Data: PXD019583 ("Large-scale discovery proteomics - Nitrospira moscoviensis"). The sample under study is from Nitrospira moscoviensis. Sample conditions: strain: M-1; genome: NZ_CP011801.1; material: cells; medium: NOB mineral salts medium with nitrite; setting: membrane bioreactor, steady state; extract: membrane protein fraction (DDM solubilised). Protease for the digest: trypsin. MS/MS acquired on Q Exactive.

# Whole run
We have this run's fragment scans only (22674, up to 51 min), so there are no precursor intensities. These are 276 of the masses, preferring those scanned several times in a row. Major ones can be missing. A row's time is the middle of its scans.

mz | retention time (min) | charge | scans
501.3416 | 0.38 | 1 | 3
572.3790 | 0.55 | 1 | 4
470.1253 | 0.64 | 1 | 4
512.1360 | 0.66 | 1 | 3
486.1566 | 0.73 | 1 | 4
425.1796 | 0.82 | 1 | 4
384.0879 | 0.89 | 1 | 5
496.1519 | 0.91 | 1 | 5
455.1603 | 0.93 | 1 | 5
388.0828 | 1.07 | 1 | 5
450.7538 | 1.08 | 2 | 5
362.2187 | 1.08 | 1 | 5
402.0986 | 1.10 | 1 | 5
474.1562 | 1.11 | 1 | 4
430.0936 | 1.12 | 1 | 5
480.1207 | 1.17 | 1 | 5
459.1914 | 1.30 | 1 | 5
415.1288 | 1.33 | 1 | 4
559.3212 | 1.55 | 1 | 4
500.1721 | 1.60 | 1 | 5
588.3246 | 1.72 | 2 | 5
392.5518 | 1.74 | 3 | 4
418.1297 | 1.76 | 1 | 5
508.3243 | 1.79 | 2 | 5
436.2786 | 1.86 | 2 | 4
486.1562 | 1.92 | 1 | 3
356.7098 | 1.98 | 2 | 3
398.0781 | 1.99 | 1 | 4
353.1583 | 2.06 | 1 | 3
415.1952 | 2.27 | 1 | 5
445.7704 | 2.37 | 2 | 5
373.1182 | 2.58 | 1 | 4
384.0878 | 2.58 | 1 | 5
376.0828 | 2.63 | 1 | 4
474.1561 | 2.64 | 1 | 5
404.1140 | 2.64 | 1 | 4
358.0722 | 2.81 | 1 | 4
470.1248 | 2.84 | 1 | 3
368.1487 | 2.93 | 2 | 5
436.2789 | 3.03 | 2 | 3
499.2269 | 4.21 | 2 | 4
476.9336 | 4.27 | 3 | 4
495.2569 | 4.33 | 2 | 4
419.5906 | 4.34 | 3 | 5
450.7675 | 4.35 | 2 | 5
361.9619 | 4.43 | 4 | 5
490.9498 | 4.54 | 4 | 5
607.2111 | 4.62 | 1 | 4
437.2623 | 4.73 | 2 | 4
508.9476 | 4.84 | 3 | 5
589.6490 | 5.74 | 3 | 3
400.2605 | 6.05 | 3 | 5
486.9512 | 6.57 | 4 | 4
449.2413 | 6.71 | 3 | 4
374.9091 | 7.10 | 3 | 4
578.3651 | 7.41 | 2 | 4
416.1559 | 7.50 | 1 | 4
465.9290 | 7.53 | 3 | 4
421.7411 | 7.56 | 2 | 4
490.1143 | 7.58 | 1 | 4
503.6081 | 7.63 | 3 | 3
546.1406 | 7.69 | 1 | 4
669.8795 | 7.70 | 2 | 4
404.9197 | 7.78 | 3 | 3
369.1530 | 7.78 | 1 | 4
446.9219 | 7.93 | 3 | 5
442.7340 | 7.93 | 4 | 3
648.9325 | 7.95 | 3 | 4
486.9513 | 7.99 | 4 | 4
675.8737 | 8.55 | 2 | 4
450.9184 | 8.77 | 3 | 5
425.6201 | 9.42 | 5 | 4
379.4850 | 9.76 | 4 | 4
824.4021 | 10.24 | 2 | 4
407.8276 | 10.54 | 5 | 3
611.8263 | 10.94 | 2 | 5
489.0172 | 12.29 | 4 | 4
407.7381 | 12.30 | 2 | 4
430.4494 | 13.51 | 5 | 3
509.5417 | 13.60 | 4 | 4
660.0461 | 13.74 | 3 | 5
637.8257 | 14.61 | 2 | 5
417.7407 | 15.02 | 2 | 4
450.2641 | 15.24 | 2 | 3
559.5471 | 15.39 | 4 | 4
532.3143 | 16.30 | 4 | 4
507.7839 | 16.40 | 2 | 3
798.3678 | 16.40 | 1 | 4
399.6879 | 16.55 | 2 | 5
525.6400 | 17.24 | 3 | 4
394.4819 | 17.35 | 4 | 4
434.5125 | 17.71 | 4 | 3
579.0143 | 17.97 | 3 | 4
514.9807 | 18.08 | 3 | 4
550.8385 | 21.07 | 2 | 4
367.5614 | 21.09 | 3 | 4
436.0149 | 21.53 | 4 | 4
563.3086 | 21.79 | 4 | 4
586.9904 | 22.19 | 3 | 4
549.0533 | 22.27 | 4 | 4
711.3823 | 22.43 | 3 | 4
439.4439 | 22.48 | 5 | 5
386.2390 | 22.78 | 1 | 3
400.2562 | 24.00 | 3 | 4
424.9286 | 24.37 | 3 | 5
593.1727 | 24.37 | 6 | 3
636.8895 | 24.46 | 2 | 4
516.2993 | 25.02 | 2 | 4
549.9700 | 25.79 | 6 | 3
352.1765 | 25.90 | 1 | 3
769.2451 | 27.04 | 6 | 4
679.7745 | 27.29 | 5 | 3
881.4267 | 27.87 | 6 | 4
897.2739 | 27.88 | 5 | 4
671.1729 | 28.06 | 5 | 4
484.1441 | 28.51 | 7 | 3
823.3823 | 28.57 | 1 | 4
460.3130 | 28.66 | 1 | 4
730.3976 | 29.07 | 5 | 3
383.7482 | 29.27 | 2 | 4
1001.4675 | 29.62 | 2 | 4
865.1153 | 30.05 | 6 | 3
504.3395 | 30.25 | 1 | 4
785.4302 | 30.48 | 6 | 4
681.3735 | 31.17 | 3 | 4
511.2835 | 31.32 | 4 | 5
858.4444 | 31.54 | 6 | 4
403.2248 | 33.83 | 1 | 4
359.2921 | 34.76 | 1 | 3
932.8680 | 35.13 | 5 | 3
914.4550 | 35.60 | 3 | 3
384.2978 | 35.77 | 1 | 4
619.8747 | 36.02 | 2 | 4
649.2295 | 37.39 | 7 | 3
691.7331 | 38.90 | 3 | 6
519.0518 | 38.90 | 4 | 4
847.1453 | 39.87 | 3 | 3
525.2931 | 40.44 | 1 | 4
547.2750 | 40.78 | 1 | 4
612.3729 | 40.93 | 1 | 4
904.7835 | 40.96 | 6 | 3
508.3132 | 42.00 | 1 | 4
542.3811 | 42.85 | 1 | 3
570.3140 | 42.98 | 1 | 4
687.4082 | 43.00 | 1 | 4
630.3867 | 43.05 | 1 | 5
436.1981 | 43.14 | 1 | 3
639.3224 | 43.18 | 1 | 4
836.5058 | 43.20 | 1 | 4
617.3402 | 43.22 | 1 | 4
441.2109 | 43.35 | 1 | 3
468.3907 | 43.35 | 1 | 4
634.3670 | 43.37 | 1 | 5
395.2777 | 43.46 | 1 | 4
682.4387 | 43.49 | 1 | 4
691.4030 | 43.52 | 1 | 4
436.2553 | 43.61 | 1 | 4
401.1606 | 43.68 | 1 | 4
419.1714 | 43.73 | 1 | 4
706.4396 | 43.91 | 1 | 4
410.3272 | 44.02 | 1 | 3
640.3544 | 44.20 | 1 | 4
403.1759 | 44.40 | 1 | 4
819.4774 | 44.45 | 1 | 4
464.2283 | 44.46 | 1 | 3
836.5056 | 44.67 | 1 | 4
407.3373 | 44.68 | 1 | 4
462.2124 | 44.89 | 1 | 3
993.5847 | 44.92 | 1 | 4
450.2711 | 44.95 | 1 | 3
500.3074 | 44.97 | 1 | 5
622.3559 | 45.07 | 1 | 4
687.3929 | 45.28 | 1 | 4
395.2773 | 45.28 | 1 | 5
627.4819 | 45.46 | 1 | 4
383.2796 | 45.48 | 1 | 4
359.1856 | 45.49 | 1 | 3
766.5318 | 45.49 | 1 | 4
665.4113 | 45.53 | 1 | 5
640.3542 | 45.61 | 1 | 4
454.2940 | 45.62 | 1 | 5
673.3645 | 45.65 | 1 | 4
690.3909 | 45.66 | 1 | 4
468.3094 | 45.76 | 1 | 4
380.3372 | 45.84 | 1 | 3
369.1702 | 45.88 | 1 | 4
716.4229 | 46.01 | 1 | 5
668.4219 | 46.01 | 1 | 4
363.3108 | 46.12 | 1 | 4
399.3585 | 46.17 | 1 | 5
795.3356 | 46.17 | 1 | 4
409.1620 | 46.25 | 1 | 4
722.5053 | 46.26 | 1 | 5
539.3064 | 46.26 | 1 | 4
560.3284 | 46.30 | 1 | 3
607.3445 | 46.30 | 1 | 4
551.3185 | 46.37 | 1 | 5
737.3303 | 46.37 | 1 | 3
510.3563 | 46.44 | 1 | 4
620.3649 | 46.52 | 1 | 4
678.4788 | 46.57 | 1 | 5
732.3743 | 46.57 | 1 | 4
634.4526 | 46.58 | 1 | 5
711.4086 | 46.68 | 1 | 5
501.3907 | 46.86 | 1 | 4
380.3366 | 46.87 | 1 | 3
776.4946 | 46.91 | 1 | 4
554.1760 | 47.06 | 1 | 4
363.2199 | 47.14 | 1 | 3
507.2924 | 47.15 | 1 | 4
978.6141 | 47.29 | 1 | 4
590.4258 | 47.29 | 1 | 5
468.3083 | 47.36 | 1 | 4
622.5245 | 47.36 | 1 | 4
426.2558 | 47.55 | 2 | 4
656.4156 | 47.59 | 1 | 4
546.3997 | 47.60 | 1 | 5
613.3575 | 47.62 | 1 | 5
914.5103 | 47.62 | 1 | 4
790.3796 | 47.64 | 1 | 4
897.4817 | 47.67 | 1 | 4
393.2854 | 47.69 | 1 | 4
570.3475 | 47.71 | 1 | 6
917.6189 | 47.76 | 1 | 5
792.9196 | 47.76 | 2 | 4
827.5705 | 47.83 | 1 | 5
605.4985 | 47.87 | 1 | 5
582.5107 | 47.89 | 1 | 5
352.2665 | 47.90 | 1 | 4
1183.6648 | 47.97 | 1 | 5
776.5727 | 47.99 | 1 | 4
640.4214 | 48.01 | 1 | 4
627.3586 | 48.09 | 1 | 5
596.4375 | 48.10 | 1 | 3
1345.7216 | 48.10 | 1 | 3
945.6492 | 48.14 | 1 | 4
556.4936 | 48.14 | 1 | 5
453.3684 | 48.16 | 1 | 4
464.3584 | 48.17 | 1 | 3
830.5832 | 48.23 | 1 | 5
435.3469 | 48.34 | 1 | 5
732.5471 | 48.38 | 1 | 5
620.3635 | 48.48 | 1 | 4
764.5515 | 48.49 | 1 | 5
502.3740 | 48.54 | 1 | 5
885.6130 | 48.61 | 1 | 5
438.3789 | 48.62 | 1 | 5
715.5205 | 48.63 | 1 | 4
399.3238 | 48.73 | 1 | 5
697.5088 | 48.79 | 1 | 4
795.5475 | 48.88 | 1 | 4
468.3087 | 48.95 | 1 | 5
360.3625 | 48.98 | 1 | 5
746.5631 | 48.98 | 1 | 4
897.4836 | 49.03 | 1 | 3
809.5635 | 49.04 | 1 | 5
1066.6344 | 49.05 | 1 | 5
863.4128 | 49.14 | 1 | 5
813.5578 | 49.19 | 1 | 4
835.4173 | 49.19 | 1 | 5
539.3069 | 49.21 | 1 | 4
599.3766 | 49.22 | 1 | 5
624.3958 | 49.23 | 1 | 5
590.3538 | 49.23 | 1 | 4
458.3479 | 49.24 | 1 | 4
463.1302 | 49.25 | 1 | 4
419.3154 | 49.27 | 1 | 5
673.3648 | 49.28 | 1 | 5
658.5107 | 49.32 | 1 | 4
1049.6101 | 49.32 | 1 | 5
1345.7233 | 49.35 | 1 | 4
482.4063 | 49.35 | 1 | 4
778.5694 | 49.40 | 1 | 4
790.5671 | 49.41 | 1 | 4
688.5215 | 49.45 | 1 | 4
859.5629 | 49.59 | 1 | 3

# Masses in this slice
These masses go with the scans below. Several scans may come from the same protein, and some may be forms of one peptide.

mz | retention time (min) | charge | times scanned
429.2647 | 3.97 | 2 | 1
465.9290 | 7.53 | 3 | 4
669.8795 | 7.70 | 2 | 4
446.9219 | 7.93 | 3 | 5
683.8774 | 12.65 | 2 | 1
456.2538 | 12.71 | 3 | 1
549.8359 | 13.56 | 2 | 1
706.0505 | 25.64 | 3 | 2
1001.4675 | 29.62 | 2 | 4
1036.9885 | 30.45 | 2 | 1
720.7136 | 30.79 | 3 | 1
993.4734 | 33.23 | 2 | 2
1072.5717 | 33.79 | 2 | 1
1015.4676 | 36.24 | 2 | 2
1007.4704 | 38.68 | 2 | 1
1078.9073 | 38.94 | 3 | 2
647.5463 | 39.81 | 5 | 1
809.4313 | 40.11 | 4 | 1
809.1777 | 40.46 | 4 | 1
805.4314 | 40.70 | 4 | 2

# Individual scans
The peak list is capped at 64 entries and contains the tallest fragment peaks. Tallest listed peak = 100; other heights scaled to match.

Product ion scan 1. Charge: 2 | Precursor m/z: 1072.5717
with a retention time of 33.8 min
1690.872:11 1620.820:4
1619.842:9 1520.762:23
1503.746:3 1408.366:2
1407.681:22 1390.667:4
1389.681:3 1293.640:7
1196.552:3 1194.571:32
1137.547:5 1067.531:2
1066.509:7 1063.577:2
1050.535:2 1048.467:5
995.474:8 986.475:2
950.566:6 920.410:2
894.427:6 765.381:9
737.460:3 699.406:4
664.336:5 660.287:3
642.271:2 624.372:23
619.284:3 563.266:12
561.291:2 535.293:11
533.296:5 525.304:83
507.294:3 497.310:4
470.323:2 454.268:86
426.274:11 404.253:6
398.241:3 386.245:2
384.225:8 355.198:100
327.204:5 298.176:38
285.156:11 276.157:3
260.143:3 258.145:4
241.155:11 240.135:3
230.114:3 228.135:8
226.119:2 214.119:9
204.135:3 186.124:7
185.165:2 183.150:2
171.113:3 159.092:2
Call: (fo)-IVGGVAVINVGAATETEMKEK (90%)
From: Chaperonin GroEL (groEL, A0A0K2G9S5)
Interpreted peaks: [(355.198, "b4"), (454.268, "b5"), (525.304, "b6"), (298.176, "b3"), (1194.571, "y11"), (1520.762, "y14"), (624.372, "b7"), (1407.681, "y13"), (241.155, "b2"), (535.293, "y4"), (285.156, "internal GGVA"), (1690.872, "y16"), (426.274, "a5"), (1619.842, "y15"), (765.381, "y6"), (214.119, "internal NV"), (228.135, "internal IN"), (384.225, "internal INVG"), (995.474, "y8"), (1293.640, "y12"), (186.124, "internal NV-CO"), (1066.509, "y9"), (404.253, "y3"), (894.427, "y7"), (950.566, "b10"), (664.336, "y5"), (327.204, "a4"), (1137.547, "y10"), (258.145, "y2-H2O"), (1390.667, "y13-NH3"), (497.310, "a6"), (260.143, "internal MK"), (398.241, "internal AVIN"), (507.294, "b6-H2O"), (1389.681, "y13-H2O"), (276.157, "y2"), (1503.746, "y14-NH3"), (171.113, "internal VA"), (737.460, "b8"), (386.245, "y3-H2O")]

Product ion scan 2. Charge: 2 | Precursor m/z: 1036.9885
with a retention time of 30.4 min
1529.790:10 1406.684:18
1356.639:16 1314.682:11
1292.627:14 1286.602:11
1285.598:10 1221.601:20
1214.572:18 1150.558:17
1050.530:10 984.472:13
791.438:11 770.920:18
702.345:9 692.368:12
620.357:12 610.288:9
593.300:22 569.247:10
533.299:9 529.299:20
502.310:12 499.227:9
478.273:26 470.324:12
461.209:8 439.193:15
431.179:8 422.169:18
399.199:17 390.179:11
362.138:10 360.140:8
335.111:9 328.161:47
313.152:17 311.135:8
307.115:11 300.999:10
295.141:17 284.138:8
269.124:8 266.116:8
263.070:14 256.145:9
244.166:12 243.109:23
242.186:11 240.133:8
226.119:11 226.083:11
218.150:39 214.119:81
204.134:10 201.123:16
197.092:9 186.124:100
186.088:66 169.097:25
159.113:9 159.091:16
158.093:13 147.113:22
Call: NVNAGFNAATEEYVDM(ox)IKA (99%)
From: Chaperonin GroEL (groEL, A0A0K2G9S5)
Interpreted peaks: [(186.124, "a2"), (214.119, "b2"), (186.088, "internal NA"), (328.161, "b3"), (218.150, "y2"), (478.273, "y4"), (243.109, "internal NAG"), (593.300, "y5"), (1221.601, "y11-CH4SO"), (529.299, "y5-CH4SO"), (1214.572, "y10"), (1406.684, "y13-CH4SO"), (1150.558, "y10-CH4SO"), (399.199, "b4"), (201.123, "y2-NH3"), (1356.639, "y12"), (439.193, "b5-NH3"), (263.070, "internal DM(ox)"), (158.093, "internal NA-CO"), (984.472, "y8"), (692.368, "y6"), (390.179, "internal NAGF"), (1286.602, "y11 iso1"), (242.186, "internal IK"), (1285.598, "y11"), (362.138, "internal VDM(ox)"), (197.092, "b2-NH3"), (431.179, "internal ATEE"), (311.135, "b3-NH3"), (360.140, "internal TEE")]

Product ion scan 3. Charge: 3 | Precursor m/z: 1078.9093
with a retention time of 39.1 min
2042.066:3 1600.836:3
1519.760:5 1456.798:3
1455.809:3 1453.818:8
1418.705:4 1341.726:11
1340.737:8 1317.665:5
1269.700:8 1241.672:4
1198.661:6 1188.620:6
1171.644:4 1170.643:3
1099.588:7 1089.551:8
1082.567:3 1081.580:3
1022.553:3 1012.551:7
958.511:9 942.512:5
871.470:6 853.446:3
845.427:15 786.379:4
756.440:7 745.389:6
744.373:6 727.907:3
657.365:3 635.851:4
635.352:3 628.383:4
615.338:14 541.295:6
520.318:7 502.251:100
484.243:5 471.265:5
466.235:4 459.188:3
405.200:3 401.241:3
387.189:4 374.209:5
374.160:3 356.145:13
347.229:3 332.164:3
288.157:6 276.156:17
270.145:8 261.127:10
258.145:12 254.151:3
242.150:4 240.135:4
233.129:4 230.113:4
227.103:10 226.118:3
Call: VSRTALQNAASVAALM(ox)LTTEVMITEIPEEK isolated at M+2 (99%)
From: Chaperonin GroEL (groEL, A0A0K2G9S5)
Interpreted peaks: [(502.251, "y4"), (276.156, "y2"), (845.427, "y7"), (615.338, "y5"), (356.145, "internal PEE"), (258.145, "y2-H2O"), (261.127, "internal LM(ox)"), (227.103, "internal PE"), (958.511, "y8"), (1269.700, "b13"), (1089.551, "y9"), (1340.737, "b14"), (1453.818, "b15"), (756.440, "b7"), (1099.588, "b11"), (1012.551, "b10"), (1198.661, "b12"), (744.373, "y6"), (541.295, "b11-H2O^2+"), (1188.620, "y10"), (1519.760, "y13"), (374.209, "internal LM(ox)L"), (471.265, "b9^2+"), (484.243, "y4-H2O"), (1317.665, "y11"), (242.150, "internal LQ"), (230.113, "internal AAS"), (635.851, "b13^2+ iso1"), (1418.705, "y12"), (387.189, "y3-H2O"), (628.383, "b6"), (405.200, "y3"), (1600.836, "b16"), (1082.567, "b11-NH3"), (635.352, "b13^2+"), (853.446, "b8-NH3"), (332.164, "internal ALM(ox)"), (1081.580, "b11-H2O")]

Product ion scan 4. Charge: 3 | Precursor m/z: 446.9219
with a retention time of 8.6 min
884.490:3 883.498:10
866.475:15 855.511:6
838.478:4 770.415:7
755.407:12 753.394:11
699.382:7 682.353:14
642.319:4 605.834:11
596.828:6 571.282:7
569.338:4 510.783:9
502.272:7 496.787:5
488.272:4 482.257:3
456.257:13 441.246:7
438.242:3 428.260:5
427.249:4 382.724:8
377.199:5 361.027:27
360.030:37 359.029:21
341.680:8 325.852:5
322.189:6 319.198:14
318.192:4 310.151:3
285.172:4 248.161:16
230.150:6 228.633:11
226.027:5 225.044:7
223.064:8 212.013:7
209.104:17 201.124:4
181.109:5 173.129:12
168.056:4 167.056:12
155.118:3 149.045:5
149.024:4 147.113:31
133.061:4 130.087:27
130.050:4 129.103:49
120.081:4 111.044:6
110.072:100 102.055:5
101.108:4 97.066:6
Call: KARVEDALHATK (99%)
From: Chaperonin GroEL (groEL, A0A0K2G9S5)
Interpreted peaks: [(110.072, "immonium H"), (129.103, "y1-H2O"), (147.113, "y1"), (130.087, "y1-NH3"), (209.104, "internal HA"), (248.161, "y2"), (866.475, "b8-NH3"), (682.353, "b6-NH3"), (319.198, "y3"), (456.257, "y4"), (755.407, "y7"), (228.633, "y4^2+"), (753.394, "b7-NH3"), (605.834, "y11^2+"), (883.498, "b8"), (510.783, "b9^2+"), (341.680, "b6-NH3^2+"), (699.382, "b6"), (441.246, "parent-NH3^3+"), (770.415, "b7"), (502.272, "b9-NH3^2+"), (230.150, "y2-H2O"), (855.511, "a8"), (322.189, "internal ALH"), (596.828, "b11^2+"), (377.199, "b7-NH3^2+"), (102.055, "immonium E"), (181.109, "internal HA-CO"), (285.172, "y5^2+"), (569.338, "y5"), (101.108, "a1"), (438.242, "y4-H2O"), (310.151, "internal HAT")]

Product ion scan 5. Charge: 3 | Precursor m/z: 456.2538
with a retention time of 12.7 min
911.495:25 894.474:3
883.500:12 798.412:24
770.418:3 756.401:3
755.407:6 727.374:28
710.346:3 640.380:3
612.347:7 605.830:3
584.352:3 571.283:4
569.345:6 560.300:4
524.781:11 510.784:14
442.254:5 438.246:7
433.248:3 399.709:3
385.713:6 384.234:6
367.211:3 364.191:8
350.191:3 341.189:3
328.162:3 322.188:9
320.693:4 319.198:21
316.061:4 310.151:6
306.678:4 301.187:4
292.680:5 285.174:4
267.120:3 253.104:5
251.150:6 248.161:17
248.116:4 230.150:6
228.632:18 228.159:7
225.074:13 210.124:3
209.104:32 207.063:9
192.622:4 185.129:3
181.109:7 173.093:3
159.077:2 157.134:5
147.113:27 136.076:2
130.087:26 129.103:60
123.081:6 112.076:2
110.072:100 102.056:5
Compared with scan 4, this peptide measures about 28.00 Da heavier. The peaks in common include that scan's y1, y2, y3, y4^2+, y5, y5^2+, y7 and y11^2+. Moved by the same mass, divided by the ion's charge: scan 4's b6 to 727.374, b7 to 798.412, b8 to 911.495, b9^2+ to 524.781.
Call: (fo)-KARVEDALHATK (90%)
From: Chaperonin GroEL (groEL, A0A0K2G9S5)
Interpreted peaks: [(110.072, "immonium H"), (129.103, "a1"), (209.104, "internal HA"), (727.374, "b6"), (147.113, "y1"), (130.087, "y1-NH3"), (911.495, "b8"), (798.412, "b7"), (319.198, "y3"), (228.632, "y4^2+"), (248.161, "y2"), (883.500, "a8"), (524.781, "b9^2+"), (322.188, "internal ALH"), (364.191, "b6^2+"), (612.347, "b5"), (181.109, "internal HA-CO"), (438.246, "y4-H2O"), (755.407, "y7"), (384.234, "b3"), (569.345, "y5"), (310.151, "internal HAT"), (230.150, "y2-H2O"), (251.150, "internal LH"), (102.056, "immonium E"), (157.134, "internal AL-CO"), (285.174, "y5^2+"), (306.678, "b5^2+"), (192.622, "b3^2+"), (301.187, "y3-H2O"), (320.693, "y6^2+"), (560.300, "b10^2+"), (640.380, "y6"), (605.830, "y11^2+"), (710.346, "b6-NH3"), (173.093, "internal AT"), (399.709, "b7^2+"), (770.418, "a7"), (210.124, "b2-H2O"), (894.474, "b8-NH3"), (185.129, "internal AL"), (584.352, "a5"), (367.211, "b3-NH3")]

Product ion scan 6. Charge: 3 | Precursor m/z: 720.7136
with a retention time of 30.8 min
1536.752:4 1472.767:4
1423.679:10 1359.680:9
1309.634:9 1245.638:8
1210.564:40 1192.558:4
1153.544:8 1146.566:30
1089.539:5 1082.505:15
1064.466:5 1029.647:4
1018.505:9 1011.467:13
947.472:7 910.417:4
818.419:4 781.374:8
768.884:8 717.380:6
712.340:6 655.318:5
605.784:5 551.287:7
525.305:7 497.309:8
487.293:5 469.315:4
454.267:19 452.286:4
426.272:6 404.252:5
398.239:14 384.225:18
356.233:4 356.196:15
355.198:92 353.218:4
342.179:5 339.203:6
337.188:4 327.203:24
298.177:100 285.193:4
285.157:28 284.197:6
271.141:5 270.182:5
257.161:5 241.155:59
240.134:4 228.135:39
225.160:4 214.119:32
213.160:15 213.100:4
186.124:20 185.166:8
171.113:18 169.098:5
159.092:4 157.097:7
Against scan 1, the neutral mass is about 15.99 Da heavier. The peaks in common include scan 1's b2, b3, b4, b5, b6 and y3. Shifted by that mass: that scan's y4 to 551.287, y6 to 781.374, y7 to 910.417, y8 to 1011.467, y9 to 1082.505.
Call: (fo)-IVGGVAVINVGAATETEM(ox)KEK (85%)
From: Chaperonin GroEL (groEL, A0A0K2G9S5)
Interpreted peaks: [(298.177, "b3"), (355.198, "b4"), (241.155, "b2"), (1210.564, "y11"), (228.135, "internal IN"), (214.119, "internal NV"), (1146.566, "y11-CH4SO"), (285.157, "internal GGVA"), (327.203, "a4"), (186.124, "internal NV-CO"), (454.267, "b5"), (384.225, "internal INVG"), (171.113, "internal VA"), (1082.505, "y9"), (213.160, "a2"), (398.239, "internal AVIN"), (1011.467, "y8"), (1423.679, "y13"), (1018.505, "y9-CH4SO"), (1359.680, "y13-CH4SO"), (1309.634, "y12"), (781.374, "y6"), (497.309, "a6"), (1245.638, "y12-CH4SO"), (768.884, "y14^2+"), (1153.544, "y10"), (551.287, "y4"), (947.472, "y8-CH4SO"), (157.097, "internal VG"), (525.305, "b6"), (426.272, "a5"), (712.340, "y13^2+"), (284.197, "internal AVI"), (717.380, "y6-CH4SO"), (1089.539, "y10-CH4SO"), (270.182, "a3"), (655.318, "y12^2+"), (342.179, "internal NVGA"), (605.784, "y11^2+"), (404.252, "y3"), (271.141, "internal NVG"), (1192.558, "y11-H2O"), (337.188, "b4-H2O"), (910.417, "y7"), (1536.752, "y14"), (1472.767, "y14-CH4SO"), (818.419, "y15^2+")]

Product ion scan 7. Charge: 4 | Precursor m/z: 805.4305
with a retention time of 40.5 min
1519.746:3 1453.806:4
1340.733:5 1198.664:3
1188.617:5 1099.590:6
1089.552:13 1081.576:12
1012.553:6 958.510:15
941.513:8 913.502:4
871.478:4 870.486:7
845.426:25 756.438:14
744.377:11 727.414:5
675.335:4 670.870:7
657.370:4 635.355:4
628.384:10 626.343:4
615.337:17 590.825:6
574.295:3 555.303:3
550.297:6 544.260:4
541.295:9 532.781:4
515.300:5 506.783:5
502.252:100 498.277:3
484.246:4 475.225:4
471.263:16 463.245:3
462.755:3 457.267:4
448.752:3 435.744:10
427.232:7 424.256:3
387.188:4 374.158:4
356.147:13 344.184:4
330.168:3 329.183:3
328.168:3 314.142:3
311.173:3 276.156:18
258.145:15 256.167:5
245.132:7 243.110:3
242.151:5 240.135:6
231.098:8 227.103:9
Call: VSRTALQNAASVAALMLTTEVMITEIPEEK isolated at M+2 (99%)
From: Chaperonin GroEL (groEL, A0A0K2G9S5)
Interpreted peaks: [(502.252, "y4"), (845.426, "y7"), (276.156, "y2"), (615.337, "y5"), (471.263, "b9^2+"), (258.145, "y2-H2O"), (958.510, "y8"), (756.438, "b7"), (356.147, "internal PEE"), (1089.552, "y9"), (1081.576, "b11-H2O"), (744.377, "y6"), (435.744, "b8^2+"), (628.384, "b6"), (541.295, "b11-H2O^2+"), (227.103, "internal PE"), (941.513, "b9"), (231.098, "internal TE"), (870.486, "b8"), (670.870, "b14^2+"), (245.132, "internal LM"), (427.232, "b4-NH3"), (1012.553, "b10"), (550.297, "b11^2+"), (590.825, "b12-H2O^2+"), (1099.590, "b11"), (727.414, "b15^2+"), (1340.733, "b14"), (256.167, "internal AAL"), (1188.617, "y10"), (506.783, "b10^2+"), (242.151, "internal LQ"), (515.300, "b5"), (387.188, "y3-H2O"), (635.355, "b13^2+"), (344.184, "internal ITE"), (626.343, "b13-H2O^2+"), (484.246, "y4-H2O"), (457.267, "internal ITEI"), (1453.806, "b15"), (475.225, "internal MITE"), (330.168, "internal TEV"), (462.755, "b9-NH3^2+"), (329.183, "internal AASV"), (1519.746, "y13"), (243.110, "internal QN"), (1198.664, "b12"), (498.277, "b5-NH3")]

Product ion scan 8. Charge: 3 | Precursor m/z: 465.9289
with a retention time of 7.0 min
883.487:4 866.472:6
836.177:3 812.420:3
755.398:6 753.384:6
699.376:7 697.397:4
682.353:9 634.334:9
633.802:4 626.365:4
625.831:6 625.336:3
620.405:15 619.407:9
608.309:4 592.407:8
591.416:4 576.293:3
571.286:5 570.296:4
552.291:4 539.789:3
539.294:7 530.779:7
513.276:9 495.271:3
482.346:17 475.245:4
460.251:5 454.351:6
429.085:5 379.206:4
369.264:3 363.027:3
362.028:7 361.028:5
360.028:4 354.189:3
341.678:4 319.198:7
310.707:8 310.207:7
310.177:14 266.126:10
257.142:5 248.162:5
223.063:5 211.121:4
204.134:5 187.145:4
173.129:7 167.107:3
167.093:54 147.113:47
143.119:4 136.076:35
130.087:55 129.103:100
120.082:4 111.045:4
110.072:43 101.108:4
Against scan 4, this peptide measures about 57.02 Da heavier. The peaks in common include scan 4's b6, b8, y1, y2 and y3. Moved by the same mass, divided by the ion's charge: scan 4's b9^2+ to 539.294, b11^2+ to 625.336, y4 to 513.276, y4^2+ to 257.142, y5 to 626.365.
Call: KARVEDALH(cam)ATK (90%)
From: Chaperonin GroEL (groEL, A0A0K2G9S5)
Interpreted peaks: [(129.103, "y1-H2O"), (130.087, "y1-NH3"), (147.113, "y1"), (110.072, "immonium H"), (682.353, "b6-NH3"), (513.276, "y4"), (634.334, "y11^2+"), (699.376, "b6"), (319.198, "y3"), (539.294, "b9^2+"), (530.779, "b9-NH3^2+"), (753.384, "b7-NH3"), (866.472, "b8-NH3"), (625.831, "y11-NH3^2+"), (248.162, "y2"), (460.251, "parent-NH3^3+"), (257.142, "y4^2+"), (883.487, "b8"), (341.678, "b6-NH3^2+"), (626.365, "y5"), (697.397, "y6"), (101.108, "a1"), (379.206, "internal ALH(cam)"), (812.420, "y7"), (495.271, "y4-H2O"), (625.336, "b11^2+")]

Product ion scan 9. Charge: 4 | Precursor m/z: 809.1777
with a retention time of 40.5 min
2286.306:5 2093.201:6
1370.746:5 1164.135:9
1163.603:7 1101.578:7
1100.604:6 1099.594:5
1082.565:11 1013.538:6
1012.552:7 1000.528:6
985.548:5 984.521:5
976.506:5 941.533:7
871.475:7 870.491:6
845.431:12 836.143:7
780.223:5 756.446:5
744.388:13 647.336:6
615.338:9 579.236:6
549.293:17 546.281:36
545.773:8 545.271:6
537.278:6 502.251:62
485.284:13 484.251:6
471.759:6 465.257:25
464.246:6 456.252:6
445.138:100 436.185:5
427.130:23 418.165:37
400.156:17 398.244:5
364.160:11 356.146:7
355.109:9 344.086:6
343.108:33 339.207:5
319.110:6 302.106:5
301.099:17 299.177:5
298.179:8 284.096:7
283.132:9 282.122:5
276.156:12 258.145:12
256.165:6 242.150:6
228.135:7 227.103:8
Call: VSRTALQNAASVAALMLTTEVM(ox)ITEIPEEK isolated at M+1 (60%); else VSRTALQNAASVAALM(ox)LTTEVMITEIPEEK isolated at M+1 (30%)
Too few site-determining ions to place the modification firmly.
From: Chaperonin GroEL (groEL, A0A0K2G9S5)
Interpreted peaks (top candidate): [(502.251, "y4"), (744.388, "y6"), (276.156, "y2"), (845.431, "y7"), (258.145, "y2-H2O"), (1082.565, "b11-NH3"), (615.338, "y5"), (1012.552, "b10"), (356.146, "internal PEE"), (941.533, "b9"), (1100.604, "b11 iso1"), (870.491, "b8"), (242.150, "internal VAA"), (256.165, "internal AAL"), (484.251, "y4-H2O"), (1099.594, "b11"), (756.446, "b7")]

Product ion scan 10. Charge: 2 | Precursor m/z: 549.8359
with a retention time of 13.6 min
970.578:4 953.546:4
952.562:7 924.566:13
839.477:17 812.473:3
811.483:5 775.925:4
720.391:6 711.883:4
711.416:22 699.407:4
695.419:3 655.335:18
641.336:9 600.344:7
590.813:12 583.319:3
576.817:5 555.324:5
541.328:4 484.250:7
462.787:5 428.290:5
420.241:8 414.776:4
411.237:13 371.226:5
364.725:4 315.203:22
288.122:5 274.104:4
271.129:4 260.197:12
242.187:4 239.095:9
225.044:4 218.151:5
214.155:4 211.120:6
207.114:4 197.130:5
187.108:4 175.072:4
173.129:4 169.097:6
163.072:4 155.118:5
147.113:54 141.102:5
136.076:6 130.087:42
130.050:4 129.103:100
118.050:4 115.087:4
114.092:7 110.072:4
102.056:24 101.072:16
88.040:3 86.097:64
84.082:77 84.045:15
Call: (fo)-IEGRVKQIK (90%)
From: Chaperonin GroEL (groEL, A0A0K2G9S5)
Interpreted peaks: [(129.103, "y1-H2O"), (84.082, "immonium K-NH3"), (86.097, "immonium L/I"), (147.113, "y1"), (130.087, "y1-NH3"), (102.056, "immonium E"), (711.416, "b6"), (839.477, "b7"), (101.072, "immonium Q"), (84.045, "immonium E-H2O"), (411.237, "b7-H2O^2+"), (924.566, "a8"), (260.197, "y2"), (420.241, "b7^2+"), (114.092, "a1"), (952.562, "b8"), (484.250, "b4"), (811.483, "a7"), (371.226, "y3-NH3"), (555.324, "a5"), (242.187, "y2-H2O"), (414.776, "y7^2+"), (271.129, "b2"), (541.328, "parent-NH3^2+"), (583.319, "b5")]

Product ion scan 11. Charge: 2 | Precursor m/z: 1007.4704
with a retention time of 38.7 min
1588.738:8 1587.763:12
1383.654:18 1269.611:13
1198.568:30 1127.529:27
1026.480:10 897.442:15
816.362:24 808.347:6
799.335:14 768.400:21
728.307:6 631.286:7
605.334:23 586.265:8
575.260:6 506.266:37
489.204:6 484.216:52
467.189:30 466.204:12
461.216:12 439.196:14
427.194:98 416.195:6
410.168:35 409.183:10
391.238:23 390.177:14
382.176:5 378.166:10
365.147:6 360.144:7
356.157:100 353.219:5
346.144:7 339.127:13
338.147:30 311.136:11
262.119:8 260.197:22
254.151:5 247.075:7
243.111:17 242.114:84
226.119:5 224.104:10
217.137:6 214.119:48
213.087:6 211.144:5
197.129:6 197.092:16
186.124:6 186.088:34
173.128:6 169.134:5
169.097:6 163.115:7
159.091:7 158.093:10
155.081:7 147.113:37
Call: unknown

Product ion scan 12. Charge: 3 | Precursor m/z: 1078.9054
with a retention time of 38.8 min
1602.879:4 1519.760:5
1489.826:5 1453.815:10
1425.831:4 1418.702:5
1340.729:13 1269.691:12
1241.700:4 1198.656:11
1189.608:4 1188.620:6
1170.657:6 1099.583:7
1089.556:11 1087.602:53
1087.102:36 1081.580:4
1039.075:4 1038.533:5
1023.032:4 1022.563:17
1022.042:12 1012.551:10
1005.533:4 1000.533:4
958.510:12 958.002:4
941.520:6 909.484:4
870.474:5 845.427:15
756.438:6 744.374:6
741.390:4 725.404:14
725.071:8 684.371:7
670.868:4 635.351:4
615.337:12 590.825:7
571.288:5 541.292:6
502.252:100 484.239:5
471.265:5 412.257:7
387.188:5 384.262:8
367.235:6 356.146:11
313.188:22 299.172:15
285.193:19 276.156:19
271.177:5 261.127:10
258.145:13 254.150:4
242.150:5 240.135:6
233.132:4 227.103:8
Call: VSRTALQNAASVAALM(ox)LTTEVMITEIPEEK isolated at M+2 (98%)
From: Chaperonin GroEL (groEL, A0A0K2G9S5)
Interpreted peaks: [(502.252, "y4"), (313.188, "internal ALQ"), (276.156, "y2"), (845.427, "y7"), (1340.729, "b14"), (258.145, "y2-H2O"), (615.337, "y5"), (958.510, "y8"), (1269.691, "b13"), (356.146, "internal PEE"), (1198.656, "b12"), (1089.556, "y9"), (1453.815, "b15"), (1012.551, "b10"), (261.127, "internal LM(ox)"), (227.103, "internal PE"), (1099.583, "b11"), (590.825, "b12-H2O^2+"), (1188.620, "y10"), (541.292, "b11-H2O^2+"), (941.520, "b9"), (1170.657, "a12"), (744.374, "y6"), (756.438, "b7"), (387.188, "y3-H2O"), (870.474, "b8"), (471.265, "b9^2+"), (1418.702, "y12"), (1519.760, "y13"), (242.150, "internal LQ"), (484.239, "y4-H2O"), (635.351, "b13^2+"), (1241.700, "a13"), (1081.580, "b11-H2O"), (233.132, "internal LM(ox)-CO"), (670.868, "b14^2+"), (1023.032, "b20^2+")]

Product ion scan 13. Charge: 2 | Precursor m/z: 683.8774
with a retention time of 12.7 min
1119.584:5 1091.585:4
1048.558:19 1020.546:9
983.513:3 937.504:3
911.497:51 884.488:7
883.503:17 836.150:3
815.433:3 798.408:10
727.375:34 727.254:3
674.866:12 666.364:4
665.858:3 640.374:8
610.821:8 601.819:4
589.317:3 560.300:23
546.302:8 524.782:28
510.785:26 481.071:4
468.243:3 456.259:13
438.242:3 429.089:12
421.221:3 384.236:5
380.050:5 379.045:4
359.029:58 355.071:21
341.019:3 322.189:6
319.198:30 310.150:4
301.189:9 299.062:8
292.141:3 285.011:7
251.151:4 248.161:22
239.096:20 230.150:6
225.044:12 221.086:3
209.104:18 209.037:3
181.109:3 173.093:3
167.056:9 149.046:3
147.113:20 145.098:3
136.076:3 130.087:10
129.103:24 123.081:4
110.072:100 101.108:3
Same neutral mass as scan 5, in a different charge state and at about the same time. The peaks in common include scan 5's b7, b8, b9^2+, b10^2+, y1, y2, y3 and y6.
Call: (fo)-KARVEDALHATK (60%); else K(fo)ARVEDALHATK (15%)
Too few site-determining ions to place the modification firmly.
From: Chaperonin GroEL (groEL, A0A0K2G9S5), if the peptide is right
Interpreted peaks (top candidate): [(110.072, "immonium H"), (911.497, "b8"), (727.375, "b6"), (319.198, "y3"), (524.782, "b9^2+"), (129.103, "a1"), (560.300, "b10^2+"), (248.161, "y2"), (147.113, "y1"), (1048.558, "b9"), (209.104, "internal HA"), (883.503, "a8"), (456.259, "y4"), (674.866, "parent-H2O^2+"), (798.408, "b7"), (130.087, "y1-NH3"), (301.189, "y3-H2O"), (640.374, "y6"), (610.821, "b11^2+"), (322.189, "internal ALH"), (230.150, "y2-H2O"), (1119.584, "b10"), (384.236, "b3"), (601.819, "b11-H2O^2+"), (310.150, "internal HAT"), (251.151, "internal LH"), (181.109, "internal HA-CO"), (173.093, "internal AT"), (438.242, "y4-H2O"), (145.098, "internal AT-CO"), (983.513, "y9"), (292.141, "internal HAT-H2O"), (101.108, "immonium K")]

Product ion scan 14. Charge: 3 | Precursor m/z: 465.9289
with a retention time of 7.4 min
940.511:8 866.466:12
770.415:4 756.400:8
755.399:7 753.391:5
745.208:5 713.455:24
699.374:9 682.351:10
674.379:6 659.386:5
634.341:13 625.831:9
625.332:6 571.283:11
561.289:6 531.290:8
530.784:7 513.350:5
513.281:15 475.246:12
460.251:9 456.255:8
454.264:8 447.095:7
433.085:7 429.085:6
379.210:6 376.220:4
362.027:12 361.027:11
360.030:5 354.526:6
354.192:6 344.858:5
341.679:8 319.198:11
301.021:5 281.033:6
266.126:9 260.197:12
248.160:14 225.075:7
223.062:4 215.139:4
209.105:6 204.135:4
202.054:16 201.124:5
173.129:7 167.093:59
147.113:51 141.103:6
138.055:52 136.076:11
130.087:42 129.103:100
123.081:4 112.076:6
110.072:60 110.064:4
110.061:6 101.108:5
Same precursor as scan 8 and at about the same time. Shared peaks include scan 8's b6, b11^2+, y1, y2, y3, y4 and y11^2+.
Call: KARVEDALH(cam)ATK (75%)
From: Chaperonin GroEL (groEL, A0A0K2G9S5), if the peptide is right
Interpreted peaks: [(129.103, "y1-H2O"), (110.072, "immonium H"), (147.113, "y1"), (130.087, "y1-NH3"), (513.281, "y4"), (248.160, "y2"), (634.341, "y11^2+"), (866.466, "b8-NH3"), (319.198, "y3"), (682.351, "b6-NH3"), (460.251, "parent-NH3^3+"), (625.831, "y11-NH3^2+"), (699.374, "b6"), (531.290, "b9-NH3^2+ iso1"), (341.679, "b6-NH3^2+"), (456.255, "internal ARVE"), (530.784, "b9-NH3^2+"), (379.210, "internal ALH(cam)"), (625.332, "b11^2+"), (101.108, "a1"), (753.391, "b7-NH3"), (770.415, "b7")]

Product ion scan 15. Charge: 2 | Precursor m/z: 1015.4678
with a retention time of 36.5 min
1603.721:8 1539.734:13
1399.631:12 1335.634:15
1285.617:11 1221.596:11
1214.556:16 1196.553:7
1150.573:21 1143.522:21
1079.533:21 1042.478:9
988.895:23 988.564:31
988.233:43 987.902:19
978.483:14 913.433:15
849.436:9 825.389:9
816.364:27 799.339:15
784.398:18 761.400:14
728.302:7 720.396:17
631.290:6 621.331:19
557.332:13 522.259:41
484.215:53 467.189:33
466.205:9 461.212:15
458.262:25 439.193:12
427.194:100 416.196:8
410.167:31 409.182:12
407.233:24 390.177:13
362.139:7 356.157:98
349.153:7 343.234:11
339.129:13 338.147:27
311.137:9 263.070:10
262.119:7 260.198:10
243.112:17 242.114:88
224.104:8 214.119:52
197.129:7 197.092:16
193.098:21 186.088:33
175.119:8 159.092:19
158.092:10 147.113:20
Call: unidentified

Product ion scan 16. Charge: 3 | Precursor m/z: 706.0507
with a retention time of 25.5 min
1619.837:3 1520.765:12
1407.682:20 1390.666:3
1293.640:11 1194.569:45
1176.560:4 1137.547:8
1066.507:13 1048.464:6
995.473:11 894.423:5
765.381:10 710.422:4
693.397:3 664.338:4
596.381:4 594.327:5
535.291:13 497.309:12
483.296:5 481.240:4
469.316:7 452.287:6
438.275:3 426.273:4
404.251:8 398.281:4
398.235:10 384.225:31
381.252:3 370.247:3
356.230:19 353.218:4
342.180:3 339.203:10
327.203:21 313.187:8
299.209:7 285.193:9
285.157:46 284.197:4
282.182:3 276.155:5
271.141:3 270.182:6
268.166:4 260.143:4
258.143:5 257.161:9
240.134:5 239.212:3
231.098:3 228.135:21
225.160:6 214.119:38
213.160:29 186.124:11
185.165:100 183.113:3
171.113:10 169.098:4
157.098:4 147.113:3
Against scan 1, the neutral mass is about 28.00 Da lighter. The peaks in common include scan 1's y8, y9, y10, y11, y12, y13, y14 and y15. Shifted by that mass: that scan's b2 to 213.160, b3 to 270.182, b4 to 327.203, b5 to 426.273, b6 to 497.309.
Call: IVGGVAVINVGAATETEMKEK (99%)
From: Chaperonin GroEL (groEL, A0A0K2G9S5)
Interpreted peaks: [(185.165, "a2"), (285.157, "internal GGVA"), (1194.569, "y11"), (214.119, "internal NV"), (384.225, "internal INVG"), (213.160, "b2"), (228.135, "internal IN"), (327.203, "b4"), (1407.682, "y13"), (1066.507, "y9"), (535.291, "y4"), (1520.765, "y14"), (497.309, "b6"), (186.124, "internal NV-CO"), (1293.640, "y12"), (995.473, "y8"), (171.113, "internal VA"), (765.381, "y6"), (313.187, "internal VGGV"), (404.251, "y3"), (1137.547, "y10"), (299.209, "a4"), (469.316, "a6"), (270.182, "b3"), (894.423, "y7"), (258.143, "y2-H2O"), (276.155, "y2"), (596.381, "b7"), (157.098, "internal VG"), (284.197, "internal AVI"), (664.338, "y5"), (260.143, "internal MK"), (1176.560, "y11-H2O"), (426.273, "b5"), (342.180, "internal NVGA"), (1390.666, "y13-NH3"), (231.098, "internal TE"), (271.141, "internal NVG"), (147.113, "y1"), (1619.837, "y15")]

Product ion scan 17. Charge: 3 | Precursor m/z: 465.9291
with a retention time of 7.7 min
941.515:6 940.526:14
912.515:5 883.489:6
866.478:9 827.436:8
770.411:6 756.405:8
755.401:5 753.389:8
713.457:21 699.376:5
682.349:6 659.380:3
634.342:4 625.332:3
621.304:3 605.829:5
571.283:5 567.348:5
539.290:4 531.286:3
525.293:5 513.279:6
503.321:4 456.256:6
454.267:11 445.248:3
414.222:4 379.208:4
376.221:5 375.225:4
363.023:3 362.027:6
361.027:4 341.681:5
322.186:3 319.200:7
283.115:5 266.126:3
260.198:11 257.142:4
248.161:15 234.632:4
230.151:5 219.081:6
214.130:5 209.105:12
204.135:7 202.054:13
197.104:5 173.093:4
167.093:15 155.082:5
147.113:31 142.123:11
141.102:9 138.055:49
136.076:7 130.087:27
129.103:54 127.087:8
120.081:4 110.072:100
Call: K(cam)ARVEDALHATK (25%); else KARVEDALH(cam)ATK (25%); else KARVE(cam)DALHATK (15%)
Too few site-determining ions to place the modification firmly.
From: Chaperonin GroEL (groEL, A0A0K2G9S5), if the peptide is right
Interpreted peaks (top candidate): [(110.072, "immonium H"), (129.103, "y1-H2O"), (147.113, "y1"), (130.087, "y1-NH3"), (248.161, "y2"), (940.526, "b8"), (756.405, "b6"), (827.436, "b7"), (319.200, "y3"), (456.256, "y4"), (605.829, "y11^2+"), (755.401, "y7"), (230.151, "y2-H2O"), (539.290, "b9^2+"), (414.222, "b7^2+"), (322.186, "internal ALH"), (625.332, "b11^2+")]

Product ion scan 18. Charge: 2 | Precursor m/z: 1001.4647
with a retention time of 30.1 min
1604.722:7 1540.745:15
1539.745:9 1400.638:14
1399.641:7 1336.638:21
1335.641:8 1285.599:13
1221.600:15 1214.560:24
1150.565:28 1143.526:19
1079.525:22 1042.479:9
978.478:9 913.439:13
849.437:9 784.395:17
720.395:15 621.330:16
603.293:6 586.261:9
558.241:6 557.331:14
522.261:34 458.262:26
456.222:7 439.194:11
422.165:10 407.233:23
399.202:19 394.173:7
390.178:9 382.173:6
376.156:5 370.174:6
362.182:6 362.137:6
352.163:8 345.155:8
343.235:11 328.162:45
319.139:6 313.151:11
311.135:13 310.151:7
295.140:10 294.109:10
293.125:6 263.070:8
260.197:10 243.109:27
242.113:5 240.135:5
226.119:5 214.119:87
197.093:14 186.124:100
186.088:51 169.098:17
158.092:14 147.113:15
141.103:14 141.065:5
Relative to scan 2, the neutral mass is about 71.05 Da lighter. Recurring here: that scan's b2, b3 and b4. Moved by the same mass: that scan's y4 to 407.233 (y3 here), y5 to 522.261 (y4 here), y6 to 621.330 (y5 here), y8 to 913.439 (y7 here), y10 to 1143.526 (y9 here).
Call: NVNAGFNAATEEYVDM(ox)IK (99%)
From: Chaperonin GroEL (groEL, A0A0K2G9S5)
Interpreted peaks: [(186.124, "a2"), (214.119, "b2"), (186.088, "internal NA"), (328.162, "b3"), (522.261, "y4"), (1150.565, "y10-CH4SO"), (243.109, "internal NAG"), (458.262, "y4-CH4SO"), (1214.560, "y10"), (407.233, "y3"), (1079.525, "y9-CH4SO"), (1143.526, "y9"), (399.202, "b4"), (784.395, "y6"), (621.330, "y5"), (1221.600, "y11-CH4SO"), (147.113, "y1"), (1540.745, "y14-CH4SO iso1"), (720.395, "y6-CH4SO"), (197.093, "b2-NH3"), (158.092, "internal NA-CO"), (557.331, "y5-CH4SO"), (311.135, "b3-NH3"), (913.439, "y7"), (1285.599, "y11"), (343.235, "y3-CH4SO"), (439.194, "b5-NH3"), (260.197, "y2"), (1042.479, "y8"), (978.478, "y8-CH4SO"), (586.261, "b6-NH3"), (390.178, "internal NAGF"), (849.437, "y7-CH4SO"), (1539.745, "y14-CH4SO"), (263.070, "internal DM(ox)"), (1335.641, "y12-CH4SO"), (310.151, "b3-H2O"), (1399.641, "y12"), (456.222, "b5"), (382.173, "b4-NH3"), (319.139, "internal GFN"), (362.137, "internal VDM(ox)"), (603.293, "b6"), (376.156, "internal DM(ox)I")]

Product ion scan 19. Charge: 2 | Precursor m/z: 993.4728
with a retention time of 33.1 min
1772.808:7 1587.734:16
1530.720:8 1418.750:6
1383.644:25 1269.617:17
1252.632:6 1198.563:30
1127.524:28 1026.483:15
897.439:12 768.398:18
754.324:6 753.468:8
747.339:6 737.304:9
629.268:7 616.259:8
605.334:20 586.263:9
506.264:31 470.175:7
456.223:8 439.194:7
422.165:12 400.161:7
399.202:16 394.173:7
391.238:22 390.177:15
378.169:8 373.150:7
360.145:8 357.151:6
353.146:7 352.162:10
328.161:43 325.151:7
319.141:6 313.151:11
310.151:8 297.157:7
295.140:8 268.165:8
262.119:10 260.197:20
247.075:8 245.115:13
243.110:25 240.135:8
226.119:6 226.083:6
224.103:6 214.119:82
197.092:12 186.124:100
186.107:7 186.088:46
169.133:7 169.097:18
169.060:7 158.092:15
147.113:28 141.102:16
Relative to scan 18, this peptide measures about 15.98 Da lighter. Recurring here: scan 18's b2, b3, b4, b5, y1 and y2. Shifted by that mass: that scan's y5 to 605.334, y6 to 768.398, y7 to 897.439, y8 to 1026.483, y9 to 1127.524.
Call: NVNAGFNAATEEYVDMIK (99%)
From: Chaperonin GroEL (groEL, A0A0K2G9S5)
Interpreted peaks: [(186.124, "a2"), (214.119, "b2"), (186.088, "internal NA"), (328.161, "b3"), (506.264, "y4"), (1198.563, "y10"), (1127.524, "y9"), (147.113, "y1"), (1383.644, "y12"), (243.110, "internal NAG"), (391.238, "y3"), (605.334, "y5"), (260.197, "y2"), (768.398, "y6"), (1269.617, "y11"), (1587.734, "y14"), (399.202, "b4"), (1026.483, "y8"), (390.177, "internal NAGF"), (158.092, "internal NA-CO"), (197.092, "b2-NH3"), (897.439, "y7"), (262.119, "internal FN"), (586.263, "b6-NH3"), (456.223, "b5"), (378.169, "internal YVD"), (247.075, "internal DM"), (310.151, "b3-H2O"), (1530.720, "y13"), (439.194, "b5-NH3"), (1772.808, "y16"), (319.141, "internal GFN")]

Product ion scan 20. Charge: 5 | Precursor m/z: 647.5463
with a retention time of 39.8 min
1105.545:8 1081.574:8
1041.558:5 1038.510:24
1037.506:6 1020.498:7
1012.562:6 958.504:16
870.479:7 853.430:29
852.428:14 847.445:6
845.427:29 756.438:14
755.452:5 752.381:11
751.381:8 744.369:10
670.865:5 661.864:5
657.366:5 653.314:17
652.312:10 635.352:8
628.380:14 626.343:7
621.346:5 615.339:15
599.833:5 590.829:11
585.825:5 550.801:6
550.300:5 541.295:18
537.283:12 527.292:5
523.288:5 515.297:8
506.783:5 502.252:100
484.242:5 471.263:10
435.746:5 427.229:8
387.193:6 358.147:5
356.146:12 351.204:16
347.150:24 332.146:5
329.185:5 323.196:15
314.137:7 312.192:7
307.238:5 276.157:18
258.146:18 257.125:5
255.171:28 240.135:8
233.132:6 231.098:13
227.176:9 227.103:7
Call: VSRTALQNAASVAALMLTTEVM(ox)ITEIPEEK isolated at M+1 (90%); else VSRTALQNAASVAALM(ox)LTTEVMITEIPEEK isolated at M+1 (5%)
Too few site-determining ions to place the modification firmly.
From: Chaperonin GroEL (groEL, A0A0K2G9S5)
Interpreted peaks (top candidate): [(502.252, "y4"), (845.427, "y7"), (258.146, "b5^2+"), (541.295, "b11-H2O^2+"), (276.157, "y2"), (958.504, "y8"), (615.339, "y5"), (756.438, "b7"), (628.380, "b6"), (231.098, "internal TE"), (356.146, "internal PEE"), (590.829, "b12-H2O^2+"), (471.263, "b9^2+"), (744.369, "y6"), (1105.545, "y9"), (635.352, "b13^2+"), (427.229, "b4-NH3"), (1081.574, "b11-H2O"), (515.297, "b5"), (626.343, "b13-H2O^2+"), (227.103, "internal PE"), (870.479, "b8"), (314.137, "internal TTE-H2O"), (387.193, "y3-H2O"), (1012.562, "b10"), (550.801, "b11^2+ iso1"), (506.783, "b10^2+"), (435.746, "b8^2+"), (332.146, "internal TTE"), (329.185, "internal AASV"), (484.242, "y4-H2O"), (670.865, "b14^2+"), (257.125, "internal NAA"), (661.864, "b14-H2O^2+"), (550.300, "b11^2+"), (599.833, "b12^2+")]

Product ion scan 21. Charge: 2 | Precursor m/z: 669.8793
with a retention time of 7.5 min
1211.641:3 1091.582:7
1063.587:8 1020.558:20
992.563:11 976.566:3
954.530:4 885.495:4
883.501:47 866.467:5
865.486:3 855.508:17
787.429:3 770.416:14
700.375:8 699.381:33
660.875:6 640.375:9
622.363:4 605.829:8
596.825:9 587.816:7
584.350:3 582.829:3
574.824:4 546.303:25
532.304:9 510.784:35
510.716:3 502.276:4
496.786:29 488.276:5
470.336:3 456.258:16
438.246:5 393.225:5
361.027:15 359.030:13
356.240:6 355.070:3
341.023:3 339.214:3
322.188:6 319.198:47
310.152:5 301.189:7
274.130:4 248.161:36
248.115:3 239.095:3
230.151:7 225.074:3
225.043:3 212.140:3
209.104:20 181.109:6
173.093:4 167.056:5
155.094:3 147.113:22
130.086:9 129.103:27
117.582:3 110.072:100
Same neutral mass as scan 4, at another charge. The peaks in common include that scan's b8, b9^2+, b11^2+, y1, y2, y3, y4 and y11^2+.
Call: KARVEDALHATK (99%)
From: Chaperonin GroEL (groEL, A0A0K2G9S5)
Interpreted peaks: [(110.072, "immonium H"), (883.501, "b8"), (319.198, "y3"), (248.161, "y2"), (510.784, "b9^2+"), (699.381, "b6"), (129.103, "y1-H2O"), (546.303, "b10^2+"), (147.113, "y1"), (209.104, "internal HA"), (1020.558, "b9"), (855.508, "a8"), (456.258, "y4"), (770.416, "b7"), (992.563, "a9"), (640.375, "y6"), (596.825, "b11^2+"), (130.086, "y1-NH3"), (605.829, "y11^2+"), (230.151, "y2-H2O"), (301.189, "y3-H2O"), (587.816, "b11-H2O^2+"), (322.188, "internal ALH"), (660.875, "parent-H2O^2+"), (181.109, "internal HA-CO"), (356.240, "b3"), (866.467, "b8-NH3"), (438.246, "y4-H2O"), (393.225, "internal ALHA"), (310.152, "internal HAT"), (173.093, "internal AT"), (622.363, "y6-H2O"), (865.486, "b8-H2O"), (584.350, "b5"), (339.214, "b3-NH3")]

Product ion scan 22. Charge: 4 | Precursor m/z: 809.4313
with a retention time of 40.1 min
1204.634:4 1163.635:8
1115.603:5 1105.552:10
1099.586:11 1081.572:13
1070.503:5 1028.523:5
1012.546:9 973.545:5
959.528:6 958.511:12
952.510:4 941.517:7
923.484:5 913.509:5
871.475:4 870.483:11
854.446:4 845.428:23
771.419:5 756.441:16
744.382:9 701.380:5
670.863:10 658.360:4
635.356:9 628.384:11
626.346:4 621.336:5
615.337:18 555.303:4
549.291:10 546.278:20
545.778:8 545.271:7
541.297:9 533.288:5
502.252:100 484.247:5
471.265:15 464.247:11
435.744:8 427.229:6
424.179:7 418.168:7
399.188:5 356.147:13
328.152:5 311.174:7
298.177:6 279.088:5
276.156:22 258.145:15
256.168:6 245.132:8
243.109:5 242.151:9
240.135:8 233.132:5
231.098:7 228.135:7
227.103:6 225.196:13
Call: VSRTALQNAASVAALMLTTEVM(ox)ITEIPEEK isolated at M+2 (95%); else VSRTALQNAASVAALM(ox)LTTEVMITEIPEEK isolated at M+2 (5%)
Too few site-determining ions to place the modification firmly.
From: Chaperonin GroEL (groEL, A0A0K2G9S5)
Interpreted peaks (top candidate): [(502.252, "y4"), (845.428, "y7"), (276.156, "y2"), (615.337, "y5"), (756.441, "b7"), (258.145, "b5^2+"), (471.265, "b9^2+"), (356.147, "internal PEE"), (1081.572, "b11-H2O"), (958.511, "y8"), (870.483, "b8"), (628.384, "b6"), (1099.586, "b11"), (670.863, "b14^2+"), (1105.552, "y9"), (1012.546, "b10"), (744.382, "y6"), (635.356, "b13^2+"), (242.151, "internal LQ"), (541.297, "b11-H2O^2+"), (435.744, "b8^2+"), (245.132, "internal LM"), (941.517, "b9"), (231.098, "internal TE"), (427.229, "b4-NH3"), (227.103, "internal PE"), (256.168, "internal AAL"), (484.247, "y4-H2O"), (243.109, "internal QN"), (626.346, "b13-H2O^2+"), (1204.634, "y10")]

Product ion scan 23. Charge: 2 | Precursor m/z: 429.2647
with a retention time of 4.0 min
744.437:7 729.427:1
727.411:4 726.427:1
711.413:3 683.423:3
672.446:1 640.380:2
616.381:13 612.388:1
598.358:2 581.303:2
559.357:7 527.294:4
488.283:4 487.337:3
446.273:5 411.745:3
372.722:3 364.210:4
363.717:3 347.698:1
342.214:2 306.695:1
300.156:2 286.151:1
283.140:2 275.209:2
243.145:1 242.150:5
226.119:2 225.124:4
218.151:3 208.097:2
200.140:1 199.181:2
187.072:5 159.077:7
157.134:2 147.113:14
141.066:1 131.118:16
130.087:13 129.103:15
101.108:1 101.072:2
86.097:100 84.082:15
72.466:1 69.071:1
Call: LQERLAK (99%)
From: Chaperonin GroEL (groEL, A0A0K2G9S5)
Interpreted peaks: [(86.097, "immonium L/I"), (129.103, "y1-H2O"), (84.082, "immonium K-NH3"), (147.113, "y1"), (130.087, "y1-NH3"), (616.381, "y5"), (744.437, "y6"), (242.150, "b2"), (364.210, "y6-NH3^2+"), (527.294, "b4"), (225.124, "b2-NH3"), (727.411, "y6-NH3"), (372.722, "y6^2+"), (487.337, "y4"), (683.423, "a6"), (711.413, "b6"), (218.151, "y2"), (363.717, "y6-H2O^2+"), (101.072, "immonium Q"), (640.380, "b5"), (726.427, "y6-H2O"), (612.388, "a5"), (101.108, "immonium K"), (286.151, "internal ER"), (347.698, "b6-NH3^2+"), (200.140, "y2-H2O")]

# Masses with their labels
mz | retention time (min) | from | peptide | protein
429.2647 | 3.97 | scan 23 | LQERLAK | groEL
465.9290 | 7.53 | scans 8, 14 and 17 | KARVEDALH(cam)ATK | groEL
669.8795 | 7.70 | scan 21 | KARVEDALHATK | groEL
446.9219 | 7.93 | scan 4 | KARVEDALHATK | groEL
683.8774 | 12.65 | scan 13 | (fo)-KARVEDALHATK (uncertain) | groEL, if the peptide is right
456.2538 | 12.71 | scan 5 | (fo)-KARVEDALHATK | groEL
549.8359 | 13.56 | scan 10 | (fo)-IEGRVKQIK | groEL
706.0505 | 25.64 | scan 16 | IVGGVAVINVGAATETEMKEK | groEL
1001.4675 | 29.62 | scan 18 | NVNAGFNAATEEYVDM(ox)IK | groEL
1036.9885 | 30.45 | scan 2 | NVNAGFNAATEEYVDM(ox)IKA | groEL
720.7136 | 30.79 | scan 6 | (fo)-IVGGVAVINVGAATETEM(ox)KEK | groEL
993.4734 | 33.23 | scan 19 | NVNAGFNAATEEYVDMIK | groEL
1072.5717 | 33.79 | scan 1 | (fo)-IVGGVAVINVGAATETEMKEK | groEL
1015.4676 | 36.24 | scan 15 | unknown | -
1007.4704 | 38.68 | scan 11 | unknown | -
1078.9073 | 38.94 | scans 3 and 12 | VSRTALQNAASVAALM(ox)LTTEVMITEIPEEK isolated at M+2 | groEL
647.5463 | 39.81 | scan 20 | VSRTALQNAASVAALMLTTEVM(ox)ITEIPEEK isolated at M+1 (site uncertain) | groEL
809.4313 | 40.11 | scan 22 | VSRTALQNAASVAALMLTTEVM(ox)ITEIPEEK isolated at M+2 (site uncertain) | groEL
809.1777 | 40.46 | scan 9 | VSRTALQNAASVAALMLTTEVM(ox)ITEIPEEK isolated at M+1 (site uncertain) | groEL
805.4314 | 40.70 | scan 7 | VSRTALQNAASVAALMLTTEVMITEIPEEK isolated at M+2 | groEL

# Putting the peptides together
- Scans 1, 2, 3, 4, 5, 6, 7, 8, 9, 10, 12, 16, 18, 19, 20, 21, 22 and 23: 7 peptides of Chaperonin GroEL (groEL, A0A0K2G9S5). These scans cover residues 341-349, 364-403, 472-490 and 498-527 of its 545 residues. Scans 13, 14 and 17 may belong here too.